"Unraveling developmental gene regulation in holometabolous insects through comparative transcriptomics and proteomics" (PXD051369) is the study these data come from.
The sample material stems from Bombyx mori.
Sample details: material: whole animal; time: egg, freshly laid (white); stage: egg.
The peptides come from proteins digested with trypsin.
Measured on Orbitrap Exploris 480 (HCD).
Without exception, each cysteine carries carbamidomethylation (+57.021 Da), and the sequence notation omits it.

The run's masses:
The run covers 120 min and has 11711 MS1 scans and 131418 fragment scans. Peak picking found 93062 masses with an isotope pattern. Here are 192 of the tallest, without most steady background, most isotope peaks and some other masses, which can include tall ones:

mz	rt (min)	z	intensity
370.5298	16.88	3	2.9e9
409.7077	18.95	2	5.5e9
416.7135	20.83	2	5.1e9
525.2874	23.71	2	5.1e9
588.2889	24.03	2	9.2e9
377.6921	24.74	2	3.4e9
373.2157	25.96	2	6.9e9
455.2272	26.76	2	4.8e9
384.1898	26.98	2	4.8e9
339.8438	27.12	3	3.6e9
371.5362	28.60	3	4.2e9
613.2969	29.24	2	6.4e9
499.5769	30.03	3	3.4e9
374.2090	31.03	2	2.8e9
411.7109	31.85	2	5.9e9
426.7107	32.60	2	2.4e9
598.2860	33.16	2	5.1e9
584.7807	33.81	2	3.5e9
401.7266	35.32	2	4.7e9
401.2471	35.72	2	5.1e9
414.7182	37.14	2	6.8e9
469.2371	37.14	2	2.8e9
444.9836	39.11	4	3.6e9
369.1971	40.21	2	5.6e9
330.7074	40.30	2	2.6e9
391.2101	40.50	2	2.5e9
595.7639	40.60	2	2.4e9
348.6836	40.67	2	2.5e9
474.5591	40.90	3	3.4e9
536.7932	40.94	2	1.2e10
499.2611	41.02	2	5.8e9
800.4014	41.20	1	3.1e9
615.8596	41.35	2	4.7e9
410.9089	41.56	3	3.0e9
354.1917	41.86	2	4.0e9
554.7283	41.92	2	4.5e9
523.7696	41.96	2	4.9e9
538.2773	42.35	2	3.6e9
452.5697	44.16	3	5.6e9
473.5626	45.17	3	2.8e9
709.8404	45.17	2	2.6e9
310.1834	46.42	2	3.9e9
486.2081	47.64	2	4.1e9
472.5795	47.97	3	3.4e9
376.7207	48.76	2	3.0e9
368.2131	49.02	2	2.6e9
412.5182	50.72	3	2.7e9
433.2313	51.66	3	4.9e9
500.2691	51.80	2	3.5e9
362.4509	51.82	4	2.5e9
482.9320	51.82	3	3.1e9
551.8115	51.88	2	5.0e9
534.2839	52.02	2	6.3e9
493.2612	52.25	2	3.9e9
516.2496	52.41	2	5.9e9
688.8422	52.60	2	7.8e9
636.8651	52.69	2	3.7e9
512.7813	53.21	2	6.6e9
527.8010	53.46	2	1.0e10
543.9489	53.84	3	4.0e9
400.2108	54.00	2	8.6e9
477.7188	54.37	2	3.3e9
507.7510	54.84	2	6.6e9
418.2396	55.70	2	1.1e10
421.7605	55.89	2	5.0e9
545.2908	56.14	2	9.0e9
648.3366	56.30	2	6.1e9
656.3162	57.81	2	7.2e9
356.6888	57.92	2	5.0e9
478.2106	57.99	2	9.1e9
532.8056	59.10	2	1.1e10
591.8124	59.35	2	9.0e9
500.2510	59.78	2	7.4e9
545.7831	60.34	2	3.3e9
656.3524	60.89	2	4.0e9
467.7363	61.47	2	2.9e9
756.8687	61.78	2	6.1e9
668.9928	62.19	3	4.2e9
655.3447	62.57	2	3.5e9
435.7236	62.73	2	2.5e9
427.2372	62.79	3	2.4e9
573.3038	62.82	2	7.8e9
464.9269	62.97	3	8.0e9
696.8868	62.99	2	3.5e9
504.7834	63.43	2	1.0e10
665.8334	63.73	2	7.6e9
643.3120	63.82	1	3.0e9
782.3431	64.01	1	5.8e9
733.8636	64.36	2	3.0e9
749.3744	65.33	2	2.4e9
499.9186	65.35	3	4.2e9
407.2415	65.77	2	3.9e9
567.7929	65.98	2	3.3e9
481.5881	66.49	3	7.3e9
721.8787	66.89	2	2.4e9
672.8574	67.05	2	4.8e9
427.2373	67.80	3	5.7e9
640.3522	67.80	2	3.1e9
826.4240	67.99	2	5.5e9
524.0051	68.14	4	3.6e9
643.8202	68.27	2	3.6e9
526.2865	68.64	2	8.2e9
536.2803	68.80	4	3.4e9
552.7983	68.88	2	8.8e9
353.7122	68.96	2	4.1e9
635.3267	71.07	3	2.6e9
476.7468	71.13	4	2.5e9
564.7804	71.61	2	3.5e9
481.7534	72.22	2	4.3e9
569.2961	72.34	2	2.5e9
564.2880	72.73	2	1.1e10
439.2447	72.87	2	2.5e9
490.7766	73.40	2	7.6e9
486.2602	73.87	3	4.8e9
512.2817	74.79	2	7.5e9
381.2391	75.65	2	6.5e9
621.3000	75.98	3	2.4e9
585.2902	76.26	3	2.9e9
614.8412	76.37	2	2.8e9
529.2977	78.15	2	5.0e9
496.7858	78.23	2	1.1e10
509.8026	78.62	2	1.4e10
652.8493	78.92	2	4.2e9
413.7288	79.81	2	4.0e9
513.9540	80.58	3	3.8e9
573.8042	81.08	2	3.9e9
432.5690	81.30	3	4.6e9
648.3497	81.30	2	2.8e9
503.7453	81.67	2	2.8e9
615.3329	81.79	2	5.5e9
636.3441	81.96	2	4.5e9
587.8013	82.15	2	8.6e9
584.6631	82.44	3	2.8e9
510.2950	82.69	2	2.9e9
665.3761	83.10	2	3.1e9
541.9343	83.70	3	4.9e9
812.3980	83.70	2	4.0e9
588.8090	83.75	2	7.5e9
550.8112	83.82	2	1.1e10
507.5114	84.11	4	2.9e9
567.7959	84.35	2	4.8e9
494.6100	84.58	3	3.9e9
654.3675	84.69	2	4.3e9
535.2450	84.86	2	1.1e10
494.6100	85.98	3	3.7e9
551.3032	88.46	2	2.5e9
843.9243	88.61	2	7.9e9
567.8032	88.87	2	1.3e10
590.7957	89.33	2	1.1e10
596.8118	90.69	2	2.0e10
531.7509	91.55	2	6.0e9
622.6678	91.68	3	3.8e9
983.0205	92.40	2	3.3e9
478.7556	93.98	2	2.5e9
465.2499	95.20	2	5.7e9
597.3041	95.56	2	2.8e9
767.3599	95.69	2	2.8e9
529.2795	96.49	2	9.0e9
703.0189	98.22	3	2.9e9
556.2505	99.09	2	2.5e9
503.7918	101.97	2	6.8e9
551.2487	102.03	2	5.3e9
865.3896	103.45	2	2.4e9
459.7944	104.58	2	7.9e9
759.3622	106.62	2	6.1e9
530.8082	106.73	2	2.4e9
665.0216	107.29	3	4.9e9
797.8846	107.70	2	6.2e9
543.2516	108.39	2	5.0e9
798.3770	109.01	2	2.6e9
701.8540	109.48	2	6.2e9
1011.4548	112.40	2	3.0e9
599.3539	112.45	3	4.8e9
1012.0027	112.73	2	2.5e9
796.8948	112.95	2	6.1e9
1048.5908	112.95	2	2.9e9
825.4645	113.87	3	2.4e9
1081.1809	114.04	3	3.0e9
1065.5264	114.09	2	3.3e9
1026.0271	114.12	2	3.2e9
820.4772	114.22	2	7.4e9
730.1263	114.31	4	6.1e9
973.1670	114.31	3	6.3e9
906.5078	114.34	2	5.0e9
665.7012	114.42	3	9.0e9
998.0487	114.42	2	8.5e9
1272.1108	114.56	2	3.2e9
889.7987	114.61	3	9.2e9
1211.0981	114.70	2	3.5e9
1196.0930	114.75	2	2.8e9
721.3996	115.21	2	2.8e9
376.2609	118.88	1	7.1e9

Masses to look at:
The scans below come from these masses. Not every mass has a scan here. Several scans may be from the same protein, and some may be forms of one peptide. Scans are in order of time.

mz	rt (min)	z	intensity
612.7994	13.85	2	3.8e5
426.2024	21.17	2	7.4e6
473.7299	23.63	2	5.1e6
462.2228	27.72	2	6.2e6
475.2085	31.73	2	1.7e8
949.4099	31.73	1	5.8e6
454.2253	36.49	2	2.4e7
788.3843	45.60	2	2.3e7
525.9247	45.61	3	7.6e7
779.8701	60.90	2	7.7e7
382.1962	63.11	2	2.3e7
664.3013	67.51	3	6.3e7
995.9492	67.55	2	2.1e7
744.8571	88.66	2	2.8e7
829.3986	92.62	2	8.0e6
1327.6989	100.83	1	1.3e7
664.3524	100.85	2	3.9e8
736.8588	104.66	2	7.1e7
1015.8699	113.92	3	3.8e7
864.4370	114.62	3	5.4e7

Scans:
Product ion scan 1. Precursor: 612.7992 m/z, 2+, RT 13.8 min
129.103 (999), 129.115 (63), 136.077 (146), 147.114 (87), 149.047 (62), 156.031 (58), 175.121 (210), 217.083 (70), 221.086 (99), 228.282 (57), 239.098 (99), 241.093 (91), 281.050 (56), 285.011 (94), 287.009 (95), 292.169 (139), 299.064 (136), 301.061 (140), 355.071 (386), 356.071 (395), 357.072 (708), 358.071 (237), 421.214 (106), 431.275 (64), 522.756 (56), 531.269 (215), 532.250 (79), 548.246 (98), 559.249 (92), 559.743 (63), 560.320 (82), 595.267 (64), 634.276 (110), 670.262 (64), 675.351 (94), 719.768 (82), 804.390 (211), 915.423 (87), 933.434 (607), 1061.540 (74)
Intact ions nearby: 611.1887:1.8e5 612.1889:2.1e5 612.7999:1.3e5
Peptide call: YKEEDEKQR
Confidence in the match: 99%
Close rivals: none found
Source protein: Heat shock protein 70 (A0A8R2M8B5)
Peak assignments: imm(R) 129.115; imm(Y) 136.077; y1 175.121; b2 292.169; b3 421.214; y3 431.275; y8-NH3++ 522.756; y8++ 531.269; b4-H2O 532.250; y4 560.320; y5 675.351; y6 804.390; y7-H2O 915.423; y7 933.434; y8 1061.540

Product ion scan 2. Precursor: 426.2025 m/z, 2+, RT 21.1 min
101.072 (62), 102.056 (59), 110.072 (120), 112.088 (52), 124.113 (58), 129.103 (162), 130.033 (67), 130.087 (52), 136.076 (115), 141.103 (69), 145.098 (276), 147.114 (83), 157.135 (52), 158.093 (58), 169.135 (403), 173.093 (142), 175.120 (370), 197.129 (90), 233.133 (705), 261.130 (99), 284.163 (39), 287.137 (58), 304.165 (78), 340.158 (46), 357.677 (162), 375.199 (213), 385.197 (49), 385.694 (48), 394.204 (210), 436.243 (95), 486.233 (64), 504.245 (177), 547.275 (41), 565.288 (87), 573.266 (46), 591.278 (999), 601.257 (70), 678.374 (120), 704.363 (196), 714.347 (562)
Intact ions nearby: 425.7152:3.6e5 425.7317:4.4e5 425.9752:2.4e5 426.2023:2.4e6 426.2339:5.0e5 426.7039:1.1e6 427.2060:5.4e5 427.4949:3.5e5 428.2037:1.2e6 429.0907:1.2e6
Peptide call: M[Oxidation]LSEAER
Confidence in the match: 99%
Close rivals: none found
Source protein: Heat shock protein 70 (A0A8R2M8B5)
Peak assignments: imm(E) 102.056; imm(R-NH3) 112.088; y1-NH3 158.093; y1 175.120; b2-CH4SO 197.129; a2 233.133; b2 261.130; b3-CH4SO 284.163; y2-NH3 287.137; y2 304.165; y3 375.199; prec-CH4SO++ 394.204; y4-H2O 486.233; y4 504.245; y5-H2O 573.266; y5 591.278; y6 704.363

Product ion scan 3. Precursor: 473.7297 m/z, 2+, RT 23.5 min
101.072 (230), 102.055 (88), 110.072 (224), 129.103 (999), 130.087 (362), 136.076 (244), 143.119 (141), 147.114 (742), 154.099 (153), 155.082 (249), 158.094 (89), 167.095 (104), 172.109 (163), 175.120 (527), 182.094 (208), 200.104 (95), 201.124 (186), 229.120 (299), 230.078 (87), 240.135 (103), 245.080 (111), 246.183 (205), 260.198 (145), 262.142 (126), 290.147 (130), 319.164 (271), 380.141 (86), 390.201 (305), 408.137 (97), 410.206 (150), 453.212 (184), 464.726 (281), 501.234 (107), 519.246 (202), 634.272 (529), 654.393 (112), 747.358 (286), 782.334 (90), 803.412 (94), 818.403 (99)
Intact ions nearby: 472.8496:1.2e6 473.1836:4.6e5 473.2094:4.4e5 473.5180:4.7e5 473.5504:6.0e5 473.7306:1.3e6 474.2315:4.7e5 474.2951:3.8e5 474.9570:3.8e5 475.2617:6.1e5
Peptide call: QALDEAGDK
Confidence in the match: 99%
Close rivals: none found
Source protein: Heat shock protein 70 (A0A8R2M8B5)
Peak assignments: a1 101.072; imm(E) 102.055; y1-H2O 129.103; y1-NH3 130.087; y1 147.114; a2 172.109; b2-H2O 182.094; b2 200.104; internal-LD-CO 201.124; internal-LD 229.120; internal-DE 245.080; y2 262.142; y3 319.164; y4 390.201; b4-H2O 410.206; prec-H2O++ 464.726; y5-H2O 501.234; y5 519.246; y6 634.272; y7 747.358; b8-H2O 782.334; y8 818.403

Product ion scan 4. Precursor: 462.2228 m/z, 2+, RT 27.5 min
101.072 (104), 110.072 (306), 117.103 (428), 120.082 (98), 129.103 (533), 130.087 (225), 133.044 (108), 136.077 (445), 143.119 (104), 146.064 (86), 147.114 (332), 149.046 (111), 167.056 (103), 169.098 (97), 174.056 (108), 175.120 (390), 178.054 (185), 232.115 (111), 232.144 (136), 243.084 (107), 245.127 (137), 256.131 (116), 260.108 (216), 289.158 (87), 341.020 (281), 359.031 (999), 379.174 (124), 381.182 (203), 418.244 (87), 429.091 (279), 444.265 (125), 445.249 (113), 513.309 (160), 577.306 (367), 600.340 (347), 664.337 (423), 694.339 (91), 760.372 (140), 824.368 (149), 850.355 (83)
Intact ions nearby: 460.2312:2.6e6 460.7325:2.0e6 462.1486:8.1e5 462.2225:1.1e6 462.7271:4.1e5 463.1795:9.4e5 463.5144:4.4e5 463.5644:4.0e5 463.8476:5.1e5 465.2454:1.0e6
Peptide call: VCSPVM[Oxidation]SK
Confidence in the match: 99%
Close rivals: none found
Source protein: Heat shock protein 70 (A0A8R2M8B5)
Peak assignments: y1-H2O 129.103; y1-NH3 130.087; imm(C(cam)) 133.044; y1 147.114; a2 232.115; b2 260.108; y5++ 289.158; y3 381.182; y5-CH4SO 513.309; y5 577.306; y6-CH4SO 600.340; y6 664.337; y7-CH4SO 760.372; y7 824.368

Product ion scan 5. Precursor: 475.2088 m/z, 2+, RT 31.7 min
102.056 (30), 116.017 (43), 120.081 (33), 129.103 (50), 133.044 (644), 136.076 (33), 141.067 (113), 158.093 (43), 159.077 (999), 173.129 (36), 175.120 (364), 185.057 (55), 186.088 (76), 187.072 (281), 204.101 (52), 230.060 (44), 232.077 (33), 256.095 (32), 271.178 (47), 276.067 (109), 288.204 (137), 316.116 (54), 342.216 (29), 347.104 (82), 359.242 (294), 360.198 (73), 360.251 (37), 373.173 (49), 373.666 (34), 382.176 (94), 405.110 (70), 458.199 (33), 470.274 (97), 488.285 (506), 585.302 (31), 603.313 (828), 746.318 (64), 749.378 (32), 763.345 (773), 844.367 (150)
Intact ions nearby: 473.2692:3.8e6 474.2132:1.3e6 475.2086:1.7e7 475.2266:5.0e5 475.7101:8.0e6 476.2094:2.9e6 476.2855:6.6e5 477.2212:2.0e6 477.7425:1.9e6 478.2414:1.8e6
Peptide call: DACDEALR
Confidence in the match: 99%
Close rivals: none found
Source protein: Heat shock protein 70 (A0A8R2M8B5)
Peak assignments: imm(E) 102.056; imm(C(cam)) 133.044; y1-NH3 158.093; a2 159.077; y1 175.120; b2 187.072; internal-AC 232.077; y2-NH3 271.178; internal-CD 276.067; y2 288.204; internal-DEA 316.116; y3-NH3 342.216; b3 347.104; y3 359.242; y6-H2O++ 373.173; y6-NH3++ 373.666; y6++ 382.176; internal-CDE 405.110; y4-H2O 470.274; y4 488.285; y5-H2O 585.302; y5 603.313; y6-NH3 746.318; y6 763.345

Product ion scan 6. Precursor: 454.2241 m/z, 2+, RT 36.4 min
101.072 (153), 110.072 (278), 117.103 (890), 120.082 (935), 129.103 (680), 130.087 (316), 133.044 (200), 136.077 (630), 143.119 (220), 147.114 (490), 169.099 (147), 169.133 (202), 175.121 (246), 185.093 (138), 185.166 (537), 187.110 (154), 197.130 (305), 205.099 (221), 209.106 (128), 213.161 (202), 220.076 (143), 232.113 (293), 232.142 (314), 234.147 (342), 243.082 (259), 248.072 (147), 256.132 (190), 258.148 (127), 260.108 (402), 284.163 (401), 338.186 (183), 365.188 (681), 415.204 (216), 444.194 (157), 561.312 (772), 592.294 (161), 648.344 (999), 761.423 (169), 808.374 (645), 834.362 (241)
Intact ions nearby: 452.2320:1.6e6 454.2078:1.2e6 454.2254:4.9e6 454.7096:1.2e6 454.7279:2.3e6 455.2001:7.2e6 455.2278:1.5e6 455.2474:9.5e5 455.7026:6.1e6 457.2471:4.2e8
Relative to scan 4, the neutral mass is about 16.00 Da lighter. Recurring here: that scan's b2 and y1. Shifted by that mass: that scan's y3 to 365.188, y5 to 561.312, y6 to 648.344, y7 to 808.374.
Peptide call: VCSPVMSK
Confidence in the match: 99%
Close rivals: none found
Source protein: Heat shock protein 70 (A0A8R2M8B5)
Peak assignments: y1-H2O 129.103; y1-NH3 130.087; imm(C(cam)) 133.044; y1 147.114; a2 232.113; y2 234.147; b2 260.108; internal-SPV 284.163; y3 365.188; internal-SPVM 415.204; b4 444.194; y5 561.312; y6 648.344; y7 808.374

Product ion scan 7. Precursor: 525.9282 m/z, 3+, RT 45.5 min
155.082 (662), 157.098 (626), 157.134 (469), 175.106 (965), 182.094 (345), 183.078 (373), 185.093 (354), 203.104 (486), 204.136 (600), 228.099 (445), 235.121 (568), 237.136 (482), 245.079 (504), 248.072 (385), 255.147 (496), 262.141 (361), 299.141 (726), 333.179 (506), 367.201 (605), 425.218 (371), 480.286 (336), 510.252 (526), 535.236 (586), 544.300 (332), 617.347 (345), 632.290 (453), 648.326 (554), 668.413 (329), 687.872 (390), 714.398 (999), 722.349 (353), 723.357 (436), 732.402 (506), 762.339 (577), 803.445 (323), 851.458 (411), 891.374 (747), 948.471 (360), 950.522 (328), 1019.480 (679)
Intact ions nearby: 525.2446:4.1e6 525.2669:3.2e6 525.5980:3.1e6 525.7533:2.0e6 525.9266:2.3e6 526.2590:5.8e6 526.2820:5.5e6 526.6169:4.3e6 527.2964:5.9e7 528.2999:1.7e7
Peptide call: QALDEAGDKLSDADK
Confidence in the match: 90%
Close rivals: none found
Source protein: Heat shock protein 70 (A0A8R2M8B5)
Peak assignments: b2-H2O 182.094; b2-NH3 183.078; y2 262.141; y3 333.179; y10++ 510.252; y5 535.236; y12++ 632.290; y6 648.326; y9 948.471; y10 1019.480

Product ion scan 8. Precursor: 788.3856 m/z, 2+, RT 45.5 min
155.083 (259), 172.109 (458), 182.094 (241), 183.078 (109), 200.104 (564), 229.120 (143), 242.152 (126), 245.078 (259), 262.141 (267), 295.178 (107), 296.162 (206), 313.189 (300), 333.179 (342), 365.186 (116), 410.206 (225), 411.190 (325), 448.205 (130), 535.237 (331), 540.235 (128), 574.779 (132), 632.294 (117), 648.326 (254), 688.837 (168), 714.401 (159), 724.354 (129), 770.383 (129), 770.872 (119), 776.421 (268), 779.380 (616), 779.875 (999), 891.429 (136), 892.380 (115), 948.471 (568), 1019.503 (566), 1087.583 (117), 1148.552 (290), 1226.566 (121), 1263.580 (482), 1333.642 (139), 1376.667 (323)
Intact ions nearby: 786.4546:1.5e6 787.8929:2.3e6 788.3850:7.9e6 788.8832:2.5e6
The same neutral mass as scan 7, at another charge and at about the same time. Recurring here: scan 7's y2, y3, y5, y6, y9, y10 and y12++.
Peptide call: QALDEAGDKLSDADK
Confidence in the match: 99%
Close rivals: none found
Source protein: Heat shock protein 70 (A0A8R2M8B5)
Peak assignments: a2 172.109; b2-H2O 182.094; b2-NH3 183.078; b2 200.104; internal-LD 229.120; internal-DE 245.078; y2 262.141; b3-H2O 295.178; b3-NH3 296.162; b3 313.189; y3 333.179; b4-H2O 410.206; b4-NH3 411.190; y4 448.205; y5 535.237; b5-NH3 540.235; y11++ 574.779; y12++ 632.294; y6 648.326; y13++ 688.837; y14++ 724.354; y7 776.421; prec-H2O++ 779.380; prec-NH3++ 779.875; y9 948.471; y10 1019.503; y11 1148.552; b12-NH3 1226.566; y12 1263.580; y13 1376.667

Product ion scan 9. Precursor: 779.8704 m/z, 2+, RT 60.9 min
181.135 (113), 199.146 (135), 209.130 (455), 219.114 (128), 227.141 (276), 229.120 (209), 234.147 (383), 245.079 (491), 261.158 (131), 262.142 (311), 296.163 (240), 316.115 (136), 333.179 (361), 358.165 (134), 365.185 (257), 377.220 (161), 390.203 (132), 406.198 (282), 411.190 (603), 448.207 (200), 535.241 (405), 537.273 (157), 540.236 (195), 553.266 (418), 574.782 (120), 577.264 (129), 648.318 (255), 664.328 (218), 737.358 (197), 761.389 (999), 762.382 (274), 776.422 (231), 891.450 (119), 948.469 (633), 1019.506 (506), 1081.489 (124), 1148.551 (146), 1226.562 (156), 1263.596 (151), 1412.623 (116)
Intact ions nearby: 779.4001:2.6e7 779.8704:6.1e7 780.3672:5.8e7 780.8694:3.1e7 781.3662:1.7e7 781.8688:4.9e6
Relative to scan 8, this peptide measures about 17.03 Da lighter. Recurring here: scan 8's y4, y5, y6, y7, y9, y10, y11 and y11++. Shifted by that mass: that scan's b3 to 296.163.
Peptide call: [Gln->pyro-Glu]-QALDEAGDKLSDADK
Confidence in the match: 99%
Close rivals: none found
Source protein: Heat shock protein 70 (A0A8R2M8B5)
Peak assignments: internal-LD 229.120; internal-DE 245.079; y2 262.142; b3 296.163; internal-DEA 316.115; y3 333.179; internal-LDE 358.165; b4 411.190; y4 448.207; y5 535.241; b5 540.236; y11++ 574.782; y6 648.318; y7 776.422; y8 891.450; y9 948.469; y10 1019.506; y11 1148.551; b12 1226.562; b14 1412.623

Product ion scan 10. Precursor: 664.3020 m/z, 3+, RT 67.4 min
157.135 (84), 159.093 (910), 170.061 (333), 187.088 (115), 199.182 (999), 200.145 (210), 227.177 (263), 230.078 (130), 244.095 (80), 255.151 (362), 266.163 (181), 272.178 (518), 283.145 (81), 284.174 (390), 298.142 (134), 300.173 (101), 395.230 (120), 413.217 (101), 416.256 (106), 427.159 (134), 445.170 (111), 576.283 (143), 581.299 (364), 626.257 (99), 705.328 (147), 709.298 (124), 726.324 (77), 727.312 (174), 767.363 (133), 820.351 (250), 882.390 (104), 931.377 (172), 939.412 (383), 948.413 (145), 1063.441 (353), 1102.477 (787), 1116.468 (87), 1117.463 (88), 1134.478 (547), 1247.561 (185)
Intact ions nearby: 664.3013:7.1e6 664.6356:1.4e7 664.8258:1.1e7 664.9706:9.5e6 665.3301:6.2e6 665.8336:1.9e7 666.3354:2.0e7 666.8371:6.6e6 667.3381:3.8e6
Peptide call: WLDNNTLADQDEYEHK
Confidence in the match: 99%
Close rivals: none found
Source protein: Heat shock protein 70 (A0A8R2M8B5)
Peak assignments: imm(W) 159.093; internal-DN 230.078; internal-DQ 244.095; y2-H2O 266.163; a2 272.178; y2 284.174; b2 300.173; y3 413.217; internal-DNNT 445.170; y4 576.283; b5-NH3 626.257; y5 705.328; b6-H2O 726.324; b6-NH3 727.312; y6 820.351; y7 948.413; y8 1063.441; y9-H2O 1116.468; y9-H2O isotope 1117.463; y9 1134.478; y10 1247.561

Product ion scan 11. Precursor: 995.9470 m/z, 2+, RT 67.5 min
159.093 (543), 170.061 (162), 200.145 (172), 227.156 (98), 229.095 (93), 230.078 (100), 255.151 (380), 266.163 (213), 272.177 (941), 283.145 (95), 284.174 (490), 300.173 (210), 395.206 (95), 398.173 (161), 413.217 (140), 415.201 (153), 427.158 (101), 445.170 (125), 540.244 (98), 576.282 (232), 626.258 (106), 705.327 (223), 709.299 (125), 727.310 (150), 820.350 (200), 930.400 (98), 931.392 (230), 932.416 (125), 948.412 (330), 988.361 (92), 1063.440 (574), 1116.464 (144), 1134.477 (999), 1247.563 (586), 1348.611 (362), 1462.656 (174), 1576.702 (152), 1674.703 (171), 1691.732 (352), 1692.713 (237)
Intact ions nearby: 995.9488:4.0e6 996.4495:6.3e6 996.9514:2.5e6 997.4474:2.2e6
The same neutral mass as scan 10, in a different charge state and at about the same time. The peaks in common include scan 10's y3, y4, y5, y6, y7, y8, y9 and y10.
Peptide call: WLDNNTLADQDEYEHK
Confidence in the match: 99%
Close rivals: none found
Source protein: Heat shock protein 70 (A0A8R2M8B5)
Peak assignments: imm(W) 159.093; internal-NN 229.095; internal-DN 230.078; y2-H2O 266.163; a2 272.177; y2 284.174; b2 300.173; y3-H2O 395.206; y3 413.217; b3 415.201; internal-DNNT 445.170; y4 576.282; b5-NH3 626.258; y5 705.327; b6-NH3 727.310; y6 820.350; y7-H2O 930.400; y7-NH3 931.392; y7 948.412; y8 1063.440; y9-H2O 1116.464; y9 1134.477; y10 1247.563; y11 1348.611; y12 1462.656; y13 1576.702; y14-NH3 1674.703; y14 1691.732

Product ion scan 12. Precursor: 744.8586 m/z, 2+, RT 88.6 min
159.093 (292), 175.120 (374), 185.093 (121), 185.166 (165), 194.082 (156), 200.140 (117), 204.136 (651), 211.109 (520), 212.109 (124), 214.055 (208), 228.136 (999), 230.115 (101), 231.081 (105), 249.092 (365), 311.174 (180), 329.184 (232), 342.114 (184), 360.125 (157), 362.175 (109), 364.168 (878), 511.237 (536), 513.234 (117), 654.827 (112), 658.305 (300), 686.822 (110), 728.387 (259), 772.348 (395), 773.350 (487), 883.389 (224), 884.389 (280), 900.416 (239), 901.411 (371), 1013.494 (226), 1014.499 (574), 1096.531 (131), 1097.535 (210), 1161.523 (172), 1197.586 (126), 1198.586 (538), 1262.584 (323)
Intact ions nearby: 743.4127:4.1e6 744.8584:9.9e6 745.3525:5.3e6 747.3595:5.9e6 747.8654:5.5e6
Peptide call: VQTM[Oxidation]LQNFFCGK
Confidence in the match: 99%
Close rivals: none found
Source protein: Heat shock protein 70 (A0A8R2M8B5)
Peak assignments: a2 200.140; y2 204.136; b2-NH3 211.109; b2 228.136; internal-QT 230.115; internal-TM[Oxidation]-H2O 231.081; internal-TM[Oxidation] 249.092; b3-H2O 311.174; b3 329.184; internal-TM[Oxidation]L 362.175; y3 364.168; y4 511.237; y5 658.305; y6 772.348; y7-NH3 883.389; y7 900.416; y8 1013.494; y9-CH4SO 1096.531; y10-CH4SO 1197.586

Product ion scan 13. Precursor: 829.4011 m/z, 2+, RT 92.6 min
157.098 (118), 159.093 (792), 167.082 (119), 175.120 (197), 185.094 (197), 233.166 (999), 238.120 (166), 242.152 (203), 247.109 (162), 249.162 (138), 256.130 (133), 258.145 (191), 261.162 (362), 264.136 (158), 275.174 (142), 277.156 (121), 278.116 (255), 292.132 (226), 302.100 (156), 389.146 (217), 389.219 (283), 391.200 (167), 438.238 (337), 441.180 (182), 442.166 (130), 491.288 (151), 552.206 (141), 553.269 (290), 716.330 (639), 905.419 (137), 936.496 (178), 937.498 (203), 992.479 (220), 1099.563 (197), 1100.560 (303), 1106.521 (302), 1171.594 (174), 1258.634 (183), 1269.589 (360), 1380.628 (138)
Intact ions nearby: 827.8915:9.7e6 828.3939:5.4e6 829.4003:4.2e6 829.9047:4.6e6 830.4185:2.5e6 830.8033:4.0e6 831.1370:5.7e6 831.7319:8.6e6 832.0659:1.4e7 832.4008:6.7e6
Peptide call: FLQYNYIYDYQK
Confidence in the match: 99%
Close rivals: none found
Source protein: Flightin (100192380, A0A8R2GAZ5)
Peak assignments: a2 233.166; internal-LQ 242.152; internal-YI-CO 249.162; y2-NH3 258.145; b2 261.162; internal-QY-CO 264.136; y2 275.174; internal-YI 277.156; internal-YN 278.116; internal-QY 292.132; b3 389.219; internal-NYI 391.200; y3 438.238; internal-YNY 441.180; internal-YDY 442.166; y4 553.269; y5 716.330; y7 992.479; y8 1106.521; y9 1269.589; y10-NH3 1380.628

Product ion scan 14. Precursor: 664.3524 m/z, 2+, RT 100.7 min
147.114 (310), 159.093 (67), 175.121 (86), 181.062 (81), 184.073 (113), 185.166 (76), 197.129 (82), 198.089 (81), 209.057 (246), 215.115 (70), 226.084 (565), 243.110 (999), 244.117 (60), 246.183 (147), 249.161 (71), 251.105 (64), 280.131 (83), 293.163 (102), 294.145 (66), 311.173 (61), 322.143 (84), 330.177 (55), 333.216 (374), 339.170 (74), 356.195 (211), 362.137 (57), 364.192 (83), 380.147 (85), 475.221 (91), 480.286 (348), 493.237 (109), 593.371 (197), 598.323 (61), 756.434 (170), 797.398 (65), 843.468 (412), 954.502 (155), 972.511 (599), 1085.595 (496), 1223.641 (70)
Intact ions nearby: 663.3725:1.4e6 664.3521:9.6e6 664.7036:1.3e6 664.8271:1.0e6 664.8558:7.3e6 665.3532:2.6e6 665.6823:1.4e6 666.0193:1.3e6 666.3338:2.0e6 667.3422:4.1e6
Peptide call: NQLESYLFSVK
Confidence in the match: 99%
Close rivals: none found
Source protein: Heat shock protein 70 (A0A8R2M8B5)
Peak assignments: y1 147.114; a2 215.115; b2-NH3 226.084; b2 243.110; y2 246.183; internal-SY 251.105; y3 333.216; b3-NH3 339.170; b3 356.195; internal-ESY-H2O 362.137; internal-SYL 364.192; internal-ESY 380.147; y4 480.286; y5 593.371; y10-H2O++ 598.323; y6 756.434; y7 843.468; y8-H2O 954.502; y8 972.511; y9 1085.595

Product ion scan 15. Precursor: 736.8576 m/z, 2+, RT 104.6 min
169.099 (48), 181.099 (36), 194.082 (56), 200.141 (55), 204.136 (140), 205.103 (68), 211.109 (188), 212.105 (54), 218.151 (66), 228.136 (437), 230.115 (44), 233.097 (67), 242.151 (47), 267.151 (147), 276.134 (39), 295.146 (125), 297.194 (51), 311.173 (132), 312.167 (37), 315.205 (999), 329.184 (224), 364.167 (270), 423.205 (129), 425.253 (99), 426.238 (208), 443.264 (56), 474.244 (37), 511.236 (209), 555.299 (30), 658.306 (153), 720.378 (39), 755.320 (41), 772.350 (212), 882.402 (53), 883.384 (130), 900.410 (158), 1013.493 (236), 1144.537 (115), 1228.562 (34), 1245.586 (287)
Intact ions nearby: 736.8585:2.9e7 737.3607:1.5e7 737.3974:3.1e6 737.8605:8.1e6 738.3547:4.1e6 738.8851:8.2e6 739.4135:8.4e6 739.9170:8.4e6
Compared with scan 12, the neutral mass is about 16.00 Da lighter. Recurring here: that scan's b3, y2, y3, y4, y5, y6, y7 and y8.
Peptide call: VQTMLQNFFCGK
Confidence in the match: 99%
Close rivals: none found
Source protein: Heat shock protein 70 (A0A8R2M8B5)
Peak assignments: a2 200.141; y2 204.136; internal-TM-CO 205.103; b2-NH3 211.109; internal-QT-H2O 212.105; b2 228.136; internal-QT 230.115; internal-TM 233.097; internal-LQ 242.151; internal-FF-CO 267.151; internal-FF 295.146; b3-H2O 311.173; b3 329.184; y3 364.167; internal-QTML 474.244; y4 511.236; b5-H2O 555.299; y5 658.306; y6-NH3 755.320; y6 772.350; y7-NH3 883.384; y7 900.410; y8 1013.493; y9 1144.537; y10-NH3 1228.562; y10 1245.586

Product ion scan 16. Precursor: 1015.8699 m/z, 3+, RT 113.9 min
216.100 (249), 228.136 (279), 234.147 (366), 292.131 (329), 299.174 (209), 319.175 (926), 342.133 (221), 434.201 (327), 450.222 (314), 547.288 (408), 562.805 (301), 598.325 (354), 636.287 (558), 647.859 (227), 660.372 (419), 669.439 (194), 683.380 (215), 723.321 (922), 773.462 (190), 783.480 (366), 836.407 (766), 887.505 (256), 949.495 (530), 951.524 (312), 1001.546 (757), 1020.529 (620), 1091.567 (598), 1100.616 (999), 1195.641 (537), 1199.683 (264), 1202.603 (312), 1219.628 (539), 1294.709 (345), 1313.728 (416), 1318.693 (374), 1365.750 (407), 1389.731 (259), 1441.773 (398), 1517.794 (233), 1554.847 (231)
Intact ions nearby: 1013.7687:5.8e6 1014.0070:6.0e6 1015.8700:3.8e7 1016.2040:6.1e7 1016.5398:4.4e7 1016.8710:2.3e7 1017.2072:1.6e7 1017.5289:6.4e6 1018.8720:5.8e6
Peptide call: KLNLSINPDEAVAYGAAVQAAILSGETDSK
Confidence in the match: 99%
Close rivals: none found
Source protein: Heat shock protein 70 (A0A8R2M8B5)
Peak assignments: internal-LN 228.136; y2 234.147; internal-AYG 292.131; internal-AVQ 299.174; internal-PDE 342.133; y4 450.222; b10++ 562.805; b11++ 598.325; y6 636.287; b12++ 647.859; b6 669.439; b13++ 683.380; y7 723.321; b7 783.480; y8 836.407; y9 949.495; y10 1020.529; y11 1091.567; b11 1195.641; y12-NH3 1202.603; y12 1219.628; b12 1294.709; y13 1318.693; b13 1365.750; y14 1389.731; y16 1517.794

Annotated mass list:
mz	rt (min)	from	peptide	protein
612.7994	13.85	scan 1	YKEEDEKQR	Heat shock protein 70 (A0A8R2M8B5)
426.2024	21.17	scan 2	M[Oxidation]LSEAER	Heat shock protein 70 (A0A8R2M8B5)
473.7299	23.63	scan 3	QALDEAGDK	Heat shock protein 70 (A0A8R2M8B5)
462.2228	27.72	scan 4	VCSPVM[Oxidation]SK	Heat shock protein 70 (A0A8R2M8B5)
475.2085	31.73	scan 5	DACDEALR	Heat shock protein 70 (A0A8R2M8B5)
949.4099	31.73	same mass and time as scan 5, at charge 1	DACDEALR	Heat shock protein 70 (A0A8R2M8B5)
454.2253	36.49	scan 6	VCSPVMSK	Heat shock protein 70 (A0A8R2M8B5)
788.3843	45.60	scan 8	QALDEAGDKLSDADK	Heat shock protein 70 (A0A8R2M8B5)
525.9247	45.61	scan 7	QALDEAGDKLSDADK	Heat shock protein 70 (A0A8R2M8B5)
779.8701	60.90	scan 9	[Gln->pyro-Glu]-QALDEAGDKLSDADK	Heat shock protein 70 (A0A8R2M8B5)
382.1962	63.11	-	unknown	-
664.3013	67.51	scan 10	WLDNNTLADQDEYEHK	Heat shock protein 70 (A0A8R2M8B5)
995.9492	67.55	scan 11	WLDNNTLADQDEYEHK	Heat shock protein 70 (A0A8R2M8B5)
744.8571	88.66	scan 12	VQTM[Oxidation]LQNFFCGK	Heat shock protein 70 (A0A8R2M8B5)
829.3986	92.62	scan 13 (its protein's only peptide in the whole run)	FLQYNYIYDYQK	Flightin (A0A8R2GAZ5) (rests on one peptide)
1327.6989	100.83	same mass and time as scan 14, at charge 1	NQLESYLFSVK	Heat shock protein 70 (A0A8R2M8B5)
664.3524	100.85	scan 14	NQLESYLFSVK	Heat shock protein 70 (A0A8R2M8B5)
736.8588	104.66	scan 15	VQTMLQNFFCGK	Heat shock protein 70 (A0A8R2M8B5)
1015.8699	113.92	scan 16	KLNLSINPDEAVAYGAAVQAAILSGETDSK	Heat shock protein 70 (A0A8R2M8B5)
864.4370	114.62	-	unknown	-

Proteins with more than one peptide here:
- Scans 1, 2, 3, 4, 5, 6, 7, 8, 9, 10, 11, 12, 14, 15 and 16: 10 peptides of Heat shock protein 70 (A0A8R2M8B5). These scans cover residues 344-385, 516-531, 538-563, 568-591 and 598-605 of its 676 residues.